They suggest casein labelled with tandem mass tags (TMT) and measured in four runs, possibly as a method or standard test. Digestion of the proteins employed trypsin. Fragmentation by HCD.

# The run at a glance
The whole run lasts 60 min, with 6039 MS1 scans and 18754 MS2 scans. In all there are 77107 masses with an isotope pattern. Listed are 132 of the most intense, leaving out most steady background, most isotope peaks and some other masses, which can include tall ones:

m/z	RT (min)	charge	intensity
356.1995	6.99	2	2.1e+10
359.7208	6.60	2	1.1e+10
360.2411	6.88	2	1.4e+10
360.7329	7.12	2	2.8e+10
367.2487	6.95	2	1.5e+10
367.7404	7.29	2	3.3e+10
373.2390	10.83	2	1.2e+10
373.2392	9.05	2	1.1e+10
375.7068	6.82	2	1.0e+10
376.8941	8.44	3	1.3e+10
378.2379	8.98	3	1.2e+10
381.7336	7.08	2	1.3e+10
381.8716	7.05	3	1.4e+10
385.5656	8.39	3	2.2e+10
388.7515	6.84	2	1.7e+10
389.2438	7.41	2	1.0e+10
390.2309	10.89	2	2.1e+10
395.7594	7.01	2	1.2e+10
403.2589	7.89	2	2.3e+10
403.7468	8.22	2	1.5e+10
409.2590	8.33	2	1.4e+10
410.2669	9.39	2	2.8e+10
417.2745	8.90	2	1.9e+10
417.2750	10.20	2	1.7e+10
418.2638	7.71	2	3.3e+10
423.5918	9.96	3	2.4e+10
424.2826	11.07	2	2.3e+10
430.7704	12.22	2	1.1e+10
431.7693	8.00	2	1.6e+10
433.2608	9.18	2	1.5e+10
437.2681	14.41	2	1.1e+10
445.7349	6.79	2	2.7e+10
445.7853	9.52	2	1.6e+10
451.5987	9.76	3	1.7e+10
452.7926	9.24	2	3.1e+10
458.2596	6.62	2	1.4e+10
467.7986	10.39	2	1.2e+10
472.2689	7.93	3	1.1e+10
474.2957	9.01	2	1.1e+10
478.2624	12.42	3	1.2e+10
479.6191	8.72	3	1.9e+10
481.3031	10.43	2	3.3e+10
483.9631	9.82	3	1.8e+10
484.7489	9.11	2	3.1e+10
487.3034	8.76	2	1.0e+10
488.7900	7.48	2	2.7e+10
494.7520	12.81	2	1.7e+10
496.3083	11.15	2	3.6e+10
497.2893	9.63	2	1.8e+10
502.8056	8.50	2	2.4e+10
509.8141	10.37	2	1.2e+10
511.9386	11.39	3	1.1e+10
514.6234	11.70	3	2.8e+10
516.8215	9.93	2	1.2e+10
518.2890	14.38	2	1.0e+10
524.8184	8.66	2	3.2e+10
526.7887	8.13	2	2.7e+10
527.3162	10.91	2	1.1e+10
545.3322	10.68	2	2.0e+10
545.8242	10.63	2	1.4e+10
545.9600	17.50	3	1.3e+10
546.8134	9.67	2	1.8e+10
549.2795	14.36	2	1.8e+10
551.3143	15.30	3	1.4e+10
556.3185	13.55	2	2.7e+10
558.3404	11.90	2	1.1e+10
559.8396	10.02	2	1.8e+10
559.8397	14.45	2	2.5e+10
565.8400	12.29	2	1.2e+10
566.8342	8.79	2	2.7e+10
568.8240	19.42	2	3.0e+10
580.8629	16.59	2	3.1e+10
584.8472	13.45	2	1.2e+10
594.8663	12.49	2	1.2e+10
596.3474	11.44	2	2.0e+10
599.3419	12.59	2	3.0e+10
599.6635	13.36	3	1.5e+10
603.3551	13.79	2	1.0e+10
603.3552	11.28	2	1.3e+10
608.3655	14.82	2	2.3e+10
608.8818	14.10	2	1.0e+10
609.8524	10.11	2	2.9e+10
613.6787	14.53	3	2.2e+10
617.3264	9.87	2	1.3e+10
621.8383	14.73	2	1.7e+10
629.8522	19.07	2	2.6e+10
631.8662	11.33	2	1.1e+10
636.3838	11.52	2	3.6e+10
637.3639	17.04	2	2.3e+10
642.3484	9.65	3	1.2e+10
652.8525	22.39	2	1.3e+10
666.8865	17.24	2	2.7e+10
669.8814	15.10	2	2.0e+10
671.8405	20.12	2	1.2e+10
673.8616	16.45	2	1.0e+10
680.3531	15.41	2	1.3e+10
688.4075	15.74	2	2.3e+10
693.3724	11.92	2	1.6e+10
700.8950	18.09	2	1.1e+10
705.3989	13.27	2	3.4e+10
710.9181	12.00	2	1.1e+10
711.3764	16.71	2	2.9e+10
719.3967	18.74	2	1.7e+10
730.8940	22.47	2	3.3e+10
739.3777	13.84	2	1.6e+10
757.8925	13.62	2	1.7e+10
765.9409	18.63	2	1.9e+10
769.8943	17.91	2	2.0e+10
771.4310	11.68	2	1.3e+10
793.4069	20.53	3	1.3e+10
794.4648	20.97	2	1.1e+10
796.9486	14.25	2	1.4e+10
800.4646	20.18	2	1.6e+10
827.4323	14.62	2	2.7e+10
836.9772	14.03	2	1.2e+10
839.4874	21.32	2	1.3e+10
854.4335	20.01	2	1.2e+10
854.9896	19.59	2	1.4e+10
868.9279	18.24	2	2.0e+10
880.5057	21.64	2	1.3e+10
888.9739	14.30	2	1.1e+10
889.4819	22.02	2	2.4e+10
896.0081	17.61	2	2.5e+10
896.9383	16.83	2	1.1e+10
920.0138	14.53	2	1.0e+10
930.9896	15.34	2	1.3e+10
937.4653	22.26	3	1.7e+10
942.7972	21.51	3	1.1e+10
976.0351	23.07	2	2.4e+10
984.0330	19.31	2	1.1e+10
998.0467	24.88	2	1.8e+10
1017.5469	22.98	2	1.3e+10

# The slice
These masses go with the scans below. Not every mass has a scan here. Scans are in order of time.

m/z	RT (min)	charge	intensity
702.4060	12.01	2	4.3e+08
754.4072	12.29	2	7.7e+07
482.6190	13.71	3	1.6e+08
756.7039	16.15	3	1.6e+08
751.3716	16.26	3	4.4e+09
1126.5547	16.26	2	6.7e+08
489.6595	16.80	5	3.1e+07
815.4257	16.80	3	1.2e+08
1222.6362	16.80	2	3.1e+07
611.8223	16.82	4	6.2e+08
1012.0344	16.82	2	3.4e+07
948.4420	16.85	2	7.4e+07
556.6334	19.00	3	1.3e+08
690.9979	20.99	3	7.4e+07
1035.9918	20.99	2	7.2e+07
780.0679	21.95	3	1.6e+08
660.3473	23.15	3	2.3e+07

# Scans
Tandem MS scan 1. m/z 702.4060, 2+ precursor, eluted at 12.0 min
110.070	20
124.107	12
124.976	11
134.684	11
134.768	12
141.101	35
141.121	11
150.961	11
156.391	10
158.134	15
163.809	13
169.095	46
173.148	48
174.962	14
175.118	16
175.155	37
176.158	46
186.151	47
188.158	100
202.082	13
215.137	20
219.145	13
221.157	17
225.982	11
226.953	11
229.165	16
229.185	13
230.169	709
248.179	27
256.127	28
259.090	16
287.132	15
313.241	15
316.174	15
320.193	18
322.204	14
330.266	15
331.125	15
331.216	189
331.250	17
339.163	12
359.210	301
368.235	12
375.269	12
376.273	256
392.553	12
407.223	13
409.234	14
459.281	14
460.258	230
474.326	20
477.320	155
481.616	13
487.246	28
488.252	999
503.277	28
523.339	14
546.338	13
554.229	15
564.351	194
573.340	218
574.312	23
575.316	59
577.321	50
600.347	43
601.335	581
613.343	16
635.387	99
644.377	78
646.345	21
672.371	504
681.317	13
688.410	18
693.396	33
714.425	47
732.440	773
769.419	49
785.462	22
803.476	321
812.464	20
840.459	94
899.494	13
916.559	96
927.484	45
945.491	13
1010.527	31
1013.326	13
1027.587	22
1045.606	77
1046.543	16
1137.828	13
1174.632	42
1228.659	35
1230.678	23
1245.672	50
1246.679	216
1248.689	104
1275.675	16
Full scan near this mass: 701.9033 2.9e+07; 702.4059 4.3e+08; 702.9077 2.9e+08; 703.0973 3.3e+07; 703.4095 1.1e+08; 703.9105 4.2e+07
Interpretation: [TMT6plex]-EEIAPASTK[TMT6plex]
Confidence: 99%
Also possible: none in contention
Explained peaks:
141.10 → int(AP-CO)
169.10 → int(AP)
230.17 → tag ion
256.13 → int(PAS)
331.22 → a1
359.21 → b1
376.27 → y1
460.26 → a2
477.32 → y2
488.25 → b2
546.34 → y3-H2O
564.35 → y3
573.34 → a3
601.34 → b3
635.39 → y4
644.38 → a4
672.37 → b4
693.40 → precursor-H2O²⁺
714.43 → y5-H2O
732.44 → y5
769.42 → b5
785.46 → y6-H2O
803.48 → y6
812.46 → a6
840.46 → b6
899.49 → a7
916.56 → y7
927.48 → b7
1010.53 → b8-H2O
1027.59 → y8-H2O
1045.61 → y8

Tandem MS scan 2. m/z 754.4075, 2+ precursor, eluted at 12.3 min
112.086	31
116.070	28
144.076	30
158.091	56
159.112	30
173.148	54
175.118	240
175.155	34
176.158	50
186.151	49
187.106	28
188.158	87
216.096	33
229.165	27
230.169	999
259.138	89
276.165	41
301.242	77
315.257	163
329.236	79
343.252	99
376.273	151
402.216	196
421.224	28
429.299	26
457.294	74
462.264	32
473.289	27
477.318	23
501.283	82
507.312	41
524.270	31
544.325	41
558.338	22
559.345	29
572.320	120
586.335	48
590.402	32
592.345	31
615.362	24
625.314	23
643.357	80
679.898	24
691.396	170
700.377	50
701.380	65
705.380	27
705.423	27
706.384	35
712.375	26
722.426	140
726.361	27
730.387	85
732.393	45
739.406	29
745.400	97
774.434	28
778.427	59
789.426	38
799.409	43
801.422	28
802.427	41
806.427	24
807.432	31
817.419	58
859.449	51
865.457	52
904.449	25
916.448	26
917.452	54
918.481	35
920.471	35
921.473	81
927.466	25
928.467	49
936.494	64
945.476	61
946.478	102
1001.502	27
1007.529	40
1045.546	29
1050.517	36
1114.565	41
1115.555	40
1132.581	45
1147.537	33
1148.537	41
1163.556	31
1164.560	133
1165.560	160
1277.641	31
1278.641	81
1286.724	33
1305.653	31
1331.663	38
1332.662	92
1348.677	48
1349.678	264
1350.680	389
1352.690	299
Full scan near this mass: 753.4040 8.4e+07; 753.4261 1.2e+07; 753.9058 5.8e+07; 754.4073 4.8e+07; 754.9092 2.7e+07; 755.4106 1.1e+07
Interpretation: [TMT6plex]-GDVAASSPSMK[TMT6plex]
Confidence: 99%
Also possible: none in contention
Explained peaks:
230.17 → tag ion
376.27 → y1
402.22 → b2
473.29 → a3
501.28 → b3
507.31 → y2
544.33 → a4
572.32 → b4
615.36 → a5
643.36 → b5
691.40 → y4
712.38 → b6-H2O
730.39 → b6
745.40 → precursor-H2O²⁺
778.43 → y5
789.43 → a7
799.41 → b7-H2O
817.42 → b7
865.46 → y6
918.48 → y7-H2O
936.49 → y7
1001.50 → b9
1007.53 → y8
Likely co-fragmented peptide: [TMT6plex]-INENTGSVSVTR [z=2] - y1 175.12, y2 276.17, b2 457.29, y4 462.26, b3 586.34, b4 700.38, y7 705.38, b5 801.42, y8 806.43, y9 920.47, b7 945.48, y11 1163.56

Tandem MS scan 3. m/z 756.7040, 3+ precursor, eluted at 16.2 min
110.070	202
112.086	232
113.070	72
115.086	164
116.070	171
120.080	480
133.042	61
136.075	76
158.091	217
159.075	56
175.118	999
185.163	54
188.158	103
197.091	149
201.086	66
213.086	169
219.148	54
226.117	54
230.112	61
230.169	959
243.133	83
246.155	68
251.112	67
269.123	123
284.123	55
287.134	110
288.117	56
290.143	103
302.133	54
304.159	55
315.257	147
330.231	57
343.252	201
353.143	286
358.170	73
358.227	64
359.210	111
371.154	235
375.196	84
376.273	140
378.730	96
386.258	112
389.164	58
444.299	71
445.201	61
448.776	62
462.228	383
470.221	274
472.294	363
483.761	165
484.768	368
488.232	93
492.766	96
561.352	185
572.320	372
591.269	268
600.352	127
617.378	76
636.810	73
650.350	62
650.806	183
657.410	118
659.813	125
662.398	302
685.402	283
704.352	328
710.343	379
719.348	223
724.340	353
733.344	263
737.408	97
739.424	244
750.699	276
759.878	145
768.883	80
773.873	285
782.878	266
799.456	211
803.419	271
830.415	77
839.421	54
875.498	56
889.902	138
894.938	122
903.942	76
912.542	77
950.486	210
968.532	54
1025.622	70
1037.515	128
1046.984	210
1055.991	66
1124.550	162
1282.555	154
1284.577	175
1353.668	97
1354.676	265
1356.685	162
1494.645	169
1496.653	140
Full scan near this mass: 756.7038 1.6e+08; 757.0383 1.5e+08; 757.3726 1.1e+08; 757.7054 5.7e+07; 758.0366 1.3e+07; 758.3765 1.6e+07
Interpretation: [TMT6plex]-IEQRP[Oxidation]DC[Carbamidomethyl]SSFVIESAER
Confidence: 75%
Also possible: something unlisted, probability 25%
Explained peaks:
112.09 → immonium R-NH3
120.08 → immonium F
133.04 → immonium C(cam)
158.09 → y1-NH3
159.08 → int(SA)
175.12 → y1
201.09 → int(AE)
230.17 → tag ion
243.13 → int(IE)
287.13 → y2-NH3
288.12 → int(ESA)
304.16 → y2
315.26 → a1
343.25 → b1
358.17 → y3-NH3
375.20 → y3
378.73 → b4²⁺
444.30 → a2
445.20 → y4-NH3
462.23 → y4
472.29 → b2
483.76 → b6-H2O²⁺
492.77 → b6²⁺
591.27 → y5
600.35 → b3
650.81 → b9-H2O²⁺
659.81 → b9²⁺
704.35 → y6
724.34 → b10-H2O²⁺
733.34 → b10²⁺
739.42 → b4-NH3
750.70 → precursor-H2O³⁺
773.87 → b11-H2O²⁺
782.88 → b11²⁺
803.42 → y7
830.42 → b12-H2O²⁺
839.42 → b12²⁺
889.90 → y15-H2O²⁺
894.94 → b13-H2O²⁺
903.94 → b13²⁺
950.49 → y8
1037.52 → y9
1124.55 → y10
1284.58 → y11
1494.65 → y13-H2O

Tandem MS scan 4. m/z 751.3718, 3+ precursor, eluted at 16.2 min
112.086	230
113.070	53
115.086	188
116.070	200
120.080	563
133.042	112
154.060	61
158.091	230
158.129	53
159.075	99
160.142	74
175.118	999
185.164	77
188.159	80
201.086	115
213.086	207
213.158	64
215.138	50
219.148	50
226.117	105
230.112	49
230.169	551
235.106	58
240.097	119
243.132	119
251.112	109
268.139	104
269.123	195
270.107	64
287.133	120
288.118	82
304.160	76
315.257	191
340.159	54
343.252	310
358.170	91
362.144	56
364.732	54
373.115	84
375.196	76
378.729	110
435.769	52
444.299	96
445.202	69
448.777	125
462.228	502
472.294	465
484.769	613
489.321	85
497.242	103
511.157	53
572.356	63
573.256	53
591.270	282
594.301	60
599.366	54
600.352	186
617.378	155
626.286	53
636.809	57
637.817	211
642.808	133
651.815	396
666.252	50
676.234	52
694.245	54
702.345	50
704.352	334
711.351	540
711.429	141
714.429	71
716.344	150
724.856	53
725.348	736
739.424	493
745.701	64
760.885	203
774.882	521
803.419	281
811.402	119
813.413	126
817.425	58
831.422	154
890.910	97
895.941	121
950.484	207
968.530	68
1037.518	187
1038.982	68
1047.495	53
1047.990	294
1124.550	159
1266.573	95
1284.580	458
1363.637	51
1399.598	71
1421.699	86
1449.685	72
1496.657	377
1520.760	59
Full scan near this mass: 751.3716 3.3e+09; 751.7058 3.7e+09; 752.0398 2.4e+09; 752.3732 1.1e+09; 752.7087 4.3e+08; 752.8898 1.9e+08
Interpretation: [TMT6plex]-IEQRPDC[Carbamidomethyl]SSFVIESAER
Confidence: 99%
Also possible: none in contention
Explained peaks:
112.09 → immonium R-NH3
120.08 → immonium F
133.04 → immonium C(cam)
158.09 → y1-NH3
159.08 → int(SA)
175.12 → y1
185.16 → int(VI-CO)
201.09 → int(AE)
213.09 → int(PD)
213.16 → int(VI)
215.14 → int(IE-CO)
230.17 → tag ion
235.11 → int(SF)
243.13 → int(IE)
270.11 → int(ESA-H2O)
287.13 → y2-NH3
288.12 → int(ESA)
304.16 → y2
315.26 → a1
343.25 → b1
358.17 → y3-NH3
373.12 → int(PDC[Carbamidomethyl])
375.20 → y3
378.73 → b4²⁺
444.30 → a2
445.20 → y4-NH3
462.23 → y4
472.29 → b2
484.77 → b6²⁺
497.24 → int(QRPD)
572.36 → a3
573.26 → y5-H2O
591.27 → y5
600.35 → b3
642.81 → b9-H2O²⁺
651.82 → b9²⁺
694.25 → int(PDC[Carbamidomethyl]SSF)
704.35 → y6
716.34 → b10-H2O²⁺
725.35 → b10²⁺
739.42 → b4-NH3
745.70 → precursor-NH3³⁺
774.88 → b11²⁺
803.42 → y7
831.42 → b12²⁺
890.91 → y15²⁺
895.94 → b13²⁺
950.48 → y8
968.53 → b6
1037.52 → y9
1124.55 → y10
1266.57 → y11-H2O
1284.58 → y11
1399.60 → y12
1421.70 → a10
1449.69 → b10
1496.66 → y13

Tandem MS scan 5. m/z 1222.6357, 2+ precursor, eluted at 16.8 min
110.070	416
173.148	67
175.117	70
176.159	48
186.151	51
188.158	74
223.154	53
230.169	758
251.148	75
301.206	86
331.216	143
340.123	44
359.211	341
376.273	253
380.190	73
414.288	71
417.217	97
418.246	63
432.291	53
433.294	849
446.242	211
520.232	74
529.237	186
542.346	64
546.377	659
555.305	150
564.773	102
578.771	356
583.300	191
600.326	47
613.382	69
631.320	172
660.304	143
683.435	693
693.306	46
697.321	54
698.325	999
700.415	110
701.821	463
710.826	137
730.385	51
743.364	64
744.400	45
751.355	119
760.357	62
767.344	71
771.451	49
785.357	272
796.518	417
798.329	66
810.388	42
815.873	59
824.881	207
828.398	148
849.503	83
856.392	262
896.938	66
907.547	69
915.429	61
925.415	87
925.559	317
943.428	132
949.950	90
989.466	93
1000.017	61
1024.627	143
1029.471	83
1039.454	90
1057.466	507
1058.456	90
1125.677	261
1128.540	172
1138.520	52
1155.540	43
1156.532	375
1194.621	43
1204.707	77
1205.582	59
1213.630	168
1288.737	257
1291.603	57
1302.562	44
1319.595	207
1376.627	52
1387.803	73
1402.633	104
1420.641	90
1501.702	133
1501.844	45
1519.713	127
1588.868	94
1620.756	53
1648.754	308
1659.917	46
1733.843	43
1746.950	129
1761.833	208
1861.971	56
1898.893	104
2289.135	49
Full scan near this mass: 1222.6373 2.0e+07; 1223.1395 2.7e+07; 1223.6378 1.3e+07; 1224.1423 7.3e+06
Interpretation: [TMT6plex]-ESHDSASNVYTVELHIGK[TMT6plex]
Confidence: 99%
Also possible: none in contention
Explained peaks:
110.07 → immonium H
223.15 → int(LH-CO)
230.17 → tag ion
251.15 → int(LH)
331.22 → a1
340.12 → int(SHD)
359.21 → b1
376.27 → y1
380.19 → int(ELH)
418.25 → a2
433.29 → y2
446.24 → b2
546.38 → y3
555.31 → a3
578.77 → b9²⁺
583.30 → b3
660.30 → b10²⁺
683.44 → y4
698.33 → b4
701.82 → b11-H2O²⁺
710.83 → b11²⁺
751.36 → b12-H2O²⁺
760.36 → b12²⁺
767.34 → b5-H2O
785.36 → b5
796.52 → y5
815.87 → b13-H2O²⁺
824.88 → b13²⁺
828.40 → a6
856.39 → b6
907.55 → y6-H2O
915.43 → a7
925.42 → b7-H2O
925.56 → y6
943.43 → b7
949.95 → b15²⁺
1000.02 → y16²⁺
1024.63 → y7
1029.47 → a8
1039.45 → b8-H2O
1057.47 → b8
1125.68 → y8
1128.54 → a9
1138.52 → b9-H2O
1156.53 → b9
1213.63 → precursor-H2O²⁺
1288.74 → y9
1291.60 → a10
1302.56 → b10-NH3
1319.60 → b10
1387.80 → y10
1402.63 → b11-H2O
1420.64 → b11
1501.70 → b12-H2O
1501.84 → y11
1519.71 → b12
1588.87 → y12
1620.76 → a13
1648.75 → b13
1659.92 → y13
1733.84 → a14
1746.95 → y14
1761.83 → b14
1861.97 → y15
1898.89 → b15

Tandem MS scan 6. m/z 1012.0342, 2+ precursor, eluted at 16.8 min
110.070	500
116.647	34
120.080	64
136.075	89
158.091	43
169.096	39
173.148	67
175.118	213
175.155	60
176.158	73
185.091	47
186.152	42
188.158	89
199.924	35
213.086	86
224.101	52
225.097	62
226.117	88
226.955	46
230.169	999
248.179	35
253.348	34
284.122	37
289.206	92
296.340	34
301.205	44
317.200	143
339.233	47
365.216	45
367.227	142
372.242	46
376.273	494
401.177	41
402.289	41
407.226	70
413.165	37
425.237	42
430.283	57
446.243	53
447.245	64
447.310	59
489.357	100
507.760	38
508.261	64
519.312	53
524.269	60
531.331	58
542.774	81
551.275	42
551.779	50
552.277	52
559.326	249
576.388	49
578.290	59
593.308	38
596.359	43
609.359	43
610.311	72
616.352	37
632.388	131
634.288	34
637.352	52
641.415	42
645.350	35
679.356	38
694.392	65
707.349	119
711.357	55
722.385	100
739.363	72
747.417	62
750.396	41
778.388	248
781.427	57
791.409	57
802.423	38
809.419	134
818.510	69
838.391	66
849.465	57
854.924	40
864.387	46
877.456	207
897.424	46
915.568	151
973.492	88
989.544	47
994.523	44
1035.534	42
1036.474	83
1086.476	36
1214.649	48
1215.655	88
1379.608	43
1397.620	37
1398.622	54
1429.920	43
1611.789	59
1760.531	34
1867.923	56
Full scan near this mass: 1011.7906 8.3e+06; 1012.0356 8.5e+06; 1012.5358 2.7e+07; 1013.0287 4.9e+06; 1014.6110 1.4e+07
Interpretation: [TMT6plex]-SIEYSPQLEDANAK[TMT6plex]
Confidence: 99%
Also possible: none in contention
Explained peaks:
136.08 → immonium Y
230.17 → tag ion
289.21 → a1
317.20 → b1
376.27 → y1
402.29 → a2
430.28 → b2
447.31 → y2
531.33 → a3
559.33 → b3
632.39 → y4
694.39 → a4
722.39 → b4
747.42 → y5
781.43 → a5
791.41 → b5-H2O
809.42 → b5
989.54 → y7
1214.65 → y9

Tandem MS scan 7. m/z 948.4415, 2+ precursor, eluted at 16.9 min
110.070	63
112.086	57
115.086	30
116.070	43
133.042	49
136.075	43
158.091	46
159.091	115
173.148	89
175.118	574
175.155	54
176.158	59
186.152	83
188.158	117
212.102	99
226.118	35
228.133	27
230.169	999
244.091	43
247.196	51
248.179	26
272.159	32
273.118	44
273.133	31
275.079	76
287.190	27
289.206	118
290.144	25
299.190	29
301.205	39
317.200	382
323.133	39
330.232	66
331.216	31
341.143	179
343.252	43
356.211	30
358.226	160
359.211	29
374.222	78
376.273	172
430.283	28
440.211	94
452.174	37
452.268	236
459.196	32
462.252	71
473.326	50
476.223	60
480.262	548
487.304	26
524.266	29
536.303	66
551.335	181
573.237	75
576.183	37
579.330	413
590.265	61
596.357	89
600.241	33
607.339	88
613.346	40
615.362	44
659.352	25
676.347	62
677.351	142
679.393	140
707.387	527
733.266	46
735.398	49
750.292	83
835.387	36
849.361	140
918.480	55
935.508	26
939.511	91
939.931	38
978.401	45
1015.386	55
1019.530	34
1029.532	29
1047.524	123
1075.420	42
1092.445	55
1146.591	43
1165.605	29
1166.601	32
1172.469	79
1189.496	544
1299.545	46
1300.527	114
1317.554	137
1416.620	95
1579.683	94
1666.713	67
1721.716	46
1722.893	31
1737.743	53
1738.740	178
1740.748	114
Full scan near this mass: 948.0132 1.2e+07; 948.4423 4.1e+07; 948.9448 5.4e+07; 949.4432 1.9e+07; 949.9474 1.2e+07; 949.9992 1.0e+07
Interpretation: [TMT6plex]-SYVQPNEVC[Carbamidomethyl]NWDR
Confidence: 99%
Also possible: none in contention
Explained peaks:
112.09 → immonium R-NH3
133.04 → immonium C(cam)
136.08 → immonium Y
158.09 → y1-NH3
159.09 → immonium W
175.12 → y1
212.10 → int(PN)
226.12 → int(QP)
228.13 → int(VQ)
230.17 → tag ion
244.09 → int(NE)
273.12 → y2-NH3
275.08 → int(C[Carbamidomethyl]N)
289.21 → a1
290.14 → y2
317.20 → b1
323.13 → int(PNE-H2O)
341.14 → int(PNE)
440.21 → int(PNEV)
452.27 → a2
459.20 → y3-NH3
462.25 → b2-H2O
476.22 → y3
480.26 → b2
551.34 → a3
573.24 → y4-NH3
576.18 → int(C[Carbamidomethyl]NWD)
579.33 → b3
590.27 → y4
600.24 → int(PNEVC[Carbamidomethyl])
679.39 → a4
707.39 → b4
733.27 → y5-NH3
750.29 → y5
849.36 → y6
918.48 → b6
939.93 → precursor-NH3²⁺
978.40 → y7
1019.53 → a7
1047.52 → b7
1075.42 → y8-NH3
1092.45 → y8
1146.59 → b8
1172.47 → y9-NH3
1189.50 → y9
1299.55 → y10-H2O
1300.53 → y10-NH3
1317.55 → y10
1416.62 → y11
1579.68 → y12

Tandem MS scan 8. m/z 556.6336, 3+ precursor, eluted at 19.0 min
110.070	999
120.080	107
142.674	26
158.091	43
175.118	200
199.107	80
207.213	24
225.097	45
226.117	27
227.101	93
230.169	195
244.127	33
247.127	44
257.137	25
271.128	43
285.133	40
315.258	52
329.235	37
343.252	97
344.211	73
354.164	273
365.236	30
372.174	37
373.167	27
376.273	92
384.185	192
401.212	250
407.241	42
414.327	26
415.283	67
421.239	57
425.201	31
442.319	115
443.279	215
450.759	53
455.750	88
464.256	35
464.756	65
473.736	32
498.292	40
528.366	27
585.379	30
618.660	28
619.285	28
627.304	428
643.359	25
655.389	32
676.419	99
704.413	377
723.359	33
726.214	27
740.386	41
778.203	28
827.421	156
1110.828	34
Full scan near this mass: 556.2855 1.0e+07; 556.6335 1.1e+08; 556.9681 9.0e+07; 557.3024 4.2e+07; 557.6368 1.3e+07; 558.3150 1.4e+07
Interpretation: [TMT6plex]-LVDFHSLPEPER
Confidence: 99%
Also possible: none in contention
Explained peaks:
110.07 → immonium H
120.08 → immonium F
158.09 → y1-NH3
175.12 → y1
199.11 → int(PE-CO)
225.10 → int(HS)
227.10 → int(PE)
230.17 → tag ion
257.14 → int(FH-CO)
285.13 → int(FH)
315.26 → a1
343.25 → b1
384.19 → y3-NH3
401.21 → y3
414.33 → a2
421.24 → b5²⁺
442.32 → b2
455.75 → b6-H2O²⁺
464.76 → b6²⁺
473.74 → y8-H2O²⁺
627.30 → y5
676.42 → a4
704.41 → b4
723.36 → y6-NH3
740.39 → y6
827.42 → y7

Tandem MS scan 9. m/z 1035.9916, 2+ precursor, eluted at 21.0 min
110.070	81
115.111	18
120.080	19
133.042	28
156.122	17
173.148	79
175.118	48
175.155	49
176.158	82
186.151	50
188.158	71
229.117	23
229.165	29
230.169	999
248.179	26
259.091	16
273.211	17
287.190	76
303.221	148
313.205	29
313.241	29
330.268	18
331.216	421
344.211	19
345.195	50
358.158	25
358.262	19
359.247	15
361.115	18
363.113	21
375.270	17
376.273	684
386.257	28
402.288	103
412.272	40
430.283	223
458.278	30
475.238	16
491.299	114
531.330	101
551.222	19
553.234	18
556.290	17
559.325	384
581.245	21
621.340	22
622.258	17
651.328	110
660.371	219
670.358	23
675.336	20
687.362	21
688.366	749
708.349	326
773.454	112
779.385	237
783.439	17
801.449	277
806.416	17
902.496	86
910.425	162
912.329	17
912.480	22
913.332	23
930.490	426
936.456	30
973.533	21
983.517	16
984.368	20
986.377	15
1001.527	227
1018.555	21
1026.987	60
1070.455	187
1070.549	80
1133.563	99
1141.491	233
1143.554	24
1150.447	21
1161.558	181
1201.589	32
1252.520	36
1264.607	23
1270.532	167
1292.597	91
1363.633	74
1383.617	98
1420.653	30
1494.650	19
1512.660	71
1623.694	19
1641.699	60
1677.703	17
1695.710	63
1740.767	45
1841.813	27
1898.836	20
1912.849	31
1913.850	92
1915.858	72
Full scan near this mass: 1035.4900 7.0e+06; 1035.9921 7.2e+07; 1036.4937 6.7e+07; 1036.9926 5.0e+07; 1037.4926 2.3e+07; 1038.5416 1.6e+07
Interpretation: [TMT6plex]-TVEEIEAC[Carbamidomethyl]MAGC[Carbamidomethyl]DK[TMT6plex]
Confidence: 99%
Also possible: none in contention
Explained peaks:
133.04 → immonium C(cam)
229.12 → int(VE)
230.17 → tag ion
259.09 → int(EE)
303.22 → a1
331.22 → b1
358.16 → int(VEE)
358.26 → y1-H2O
359.25 → y1-NH3
361.12 → int(EAC[Carbamidomethyl])
363.11 → int(AC[Carbamidomethyl]M)
376.27 → y1
402.29 → a2
412.27 → b2-H2O
430.28 → b2
491.30 → y2
531.33 → a3
559.33 → b3
651.33 → y3
660.37 → a4
670.36 → b4-H2O
688.37 → b4
708.35 → y4
773.45 → a5
779.39 → y5
783.44 → b5-H2O
801.45 → b5
902.50 → a6
910.43 → y6
912.48 → b6-H2O
930.49 → b6
973.53 → a7
983.52 → b7-H2O
1001.53 → b7
1026.99 → precursor-H2O²⁺
1070.46 → y7
1133.56 → a8
1141.49 → y8
1143.55 → b8-H2O
1161.56 → b8
1252.52 → y9-H2O
1264.61 → a9
1270.53 → y9
1292.60 → b9
1363.63 → b10
1383.62 → y10
1420.65 → b11
1494.65 → y11-H2O
1512.66 → y11
1623.69 → y12-H2O
1641.70 → y12
1677.70 → b13-H2O
1695.71 → b13
1740.77 → y13

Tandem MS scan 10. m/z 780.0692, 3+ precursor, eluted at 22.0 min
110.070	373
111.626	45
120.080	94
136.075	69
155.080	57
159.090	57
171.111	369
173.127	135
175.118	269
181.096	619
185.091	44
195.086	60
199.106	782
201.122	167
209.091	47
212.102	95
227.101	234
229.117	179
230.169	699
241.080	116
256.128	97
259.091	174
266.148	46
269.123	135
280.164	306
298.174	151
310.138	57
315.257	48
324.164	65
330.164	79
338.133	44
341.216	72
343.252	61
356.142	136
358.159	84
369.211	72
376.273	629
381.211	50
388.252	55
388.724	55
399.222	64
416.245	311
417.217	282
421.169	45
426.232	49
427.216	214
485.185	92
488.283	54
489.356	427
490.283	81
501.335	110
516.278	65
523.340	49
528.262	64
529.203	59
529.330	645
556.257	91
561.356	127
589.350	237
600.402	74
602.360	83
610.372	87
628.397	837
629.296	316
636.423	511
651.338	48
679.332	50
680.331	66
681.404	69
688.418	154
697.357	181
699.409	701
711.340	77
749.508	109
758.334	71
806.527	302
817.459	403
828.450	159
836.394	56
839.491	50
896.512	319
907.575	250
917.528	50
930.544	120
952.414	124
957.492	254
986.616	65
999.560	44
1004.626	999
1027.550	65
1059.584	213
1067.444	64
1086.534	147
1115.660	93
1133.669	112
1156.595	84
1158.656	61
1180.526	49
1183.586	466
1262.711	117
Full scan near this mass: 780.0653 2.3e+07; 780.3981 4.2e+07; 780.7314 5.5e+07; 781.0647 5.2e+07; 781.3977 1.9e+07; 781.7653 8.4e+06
Interpretation: [TMT6plex]-PYVVELEVLDGHEPDGGQR
Confidence: 90%
Also possible: none in contention
Explained peaks:
110.07 → immonium H
136.08 → immonium Y
175.12 → y1
230.17 → tag ion
417.22 → y4
490.28 → b2
561.36 → a3
589.35 → b3
629.30 → y6
688.42 → b4
758.33 → y7
817.46 → b5
930.54 → b6
952.41 → y9
1059.58 → b7
1067.44 → y10
1158.66 → b8
1180.53 → y11

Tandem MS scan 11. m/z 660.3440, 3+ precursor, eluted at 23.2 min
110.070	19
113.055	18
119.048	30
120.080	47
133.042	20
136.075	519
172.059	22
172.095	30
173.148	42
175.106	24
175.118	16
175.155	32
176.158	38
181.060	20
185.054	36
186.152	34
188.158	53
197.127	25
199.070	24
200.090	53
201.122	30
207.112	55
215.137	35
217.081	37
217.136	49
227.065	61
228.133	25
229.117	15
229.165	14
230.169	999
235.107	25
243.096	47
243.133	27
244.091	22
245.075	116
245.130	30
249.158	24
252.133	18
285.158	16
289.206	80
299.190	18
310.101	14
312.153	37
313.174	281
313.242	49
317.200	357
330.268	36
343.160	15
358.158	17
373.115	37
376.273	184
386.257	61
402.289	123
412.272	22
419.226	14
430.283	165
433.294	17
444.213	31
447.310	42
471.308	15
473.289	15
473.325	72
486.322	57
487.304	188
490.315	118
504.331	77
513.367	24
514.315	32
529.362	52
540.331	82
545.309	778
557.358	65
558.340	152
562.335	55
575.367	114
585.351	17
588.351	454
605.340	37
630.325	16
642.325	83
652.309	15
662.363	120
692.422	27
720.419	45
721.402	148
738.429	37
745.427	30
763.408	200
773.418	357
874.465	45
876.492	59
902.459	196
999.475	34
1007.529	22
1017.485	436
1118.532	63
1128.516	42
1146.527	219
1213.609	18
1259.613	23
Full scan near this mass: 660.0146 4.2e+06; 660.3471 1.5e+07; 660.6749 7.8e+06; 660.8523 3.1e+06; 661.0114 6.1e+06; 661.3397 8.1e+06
Interpretation: unassigned

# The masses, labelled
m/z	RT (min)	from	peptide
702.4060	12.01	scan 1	[TMT6plex]-EEIAPASTK[TMT6plex]
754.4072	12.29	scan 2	[TMT6plex]-GDVAASSPSMK[TMT6plex]
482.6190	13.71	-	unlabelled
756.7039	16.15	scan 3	[TMT6plex]-IEQRP[Oxidation]DC[Carbamidomethyl]SSFVIESAER (uncertain)
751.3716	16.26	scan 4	[TMT6plex]-IEQRPDC[Carbamidomethyl]SSFVIESAER
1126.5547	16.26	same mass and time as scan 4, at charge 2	[TMT6plex]-IEQRPDC[Carbamidomethyl]SSFVIESAER
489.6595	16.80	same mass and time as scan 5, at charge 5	[TMT6plex]-ESHDSASNVYTVELHIGK[TMT6plex]
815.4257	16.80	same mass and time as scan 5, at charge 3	[TMT6plex]-ESHDSASNVYTVELHIGK[TMT6plex]
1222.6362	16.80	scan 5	[TMT6plex]-ESHDSASNVYTVELHIGK[TMT6plex]
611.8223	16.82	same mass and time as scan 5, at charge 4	[TMT6plex]-ESHDSASNVYTVELHIGK[TMT6plex]
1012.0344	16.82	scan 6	[TMT6plex]-SIEYSPQLEDANAK[TMT6plex]
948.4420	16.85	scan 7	[TMT6plex]-SYVQPNEVC[Carbamidomethyl]NWDR
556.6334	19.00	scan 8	[TMT6plex]-LVDFHSLPEPER
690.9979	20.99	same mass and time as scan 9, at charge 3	[TMT6plex]-TVEEIEAC[Carbamidomethyl]MAGC[Carbamidomethyl]DK[TMT6plex]
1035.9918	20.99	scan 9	[TMT6plex]-TVEEIEAC[Carbamidomethyl]MAGC[Carbamidomethyl]DK[TMT6plex]
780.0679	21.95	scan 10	[TMT6plex]-PYVVELEVLDGHEPDGGQR
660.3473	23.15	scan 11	unlabelled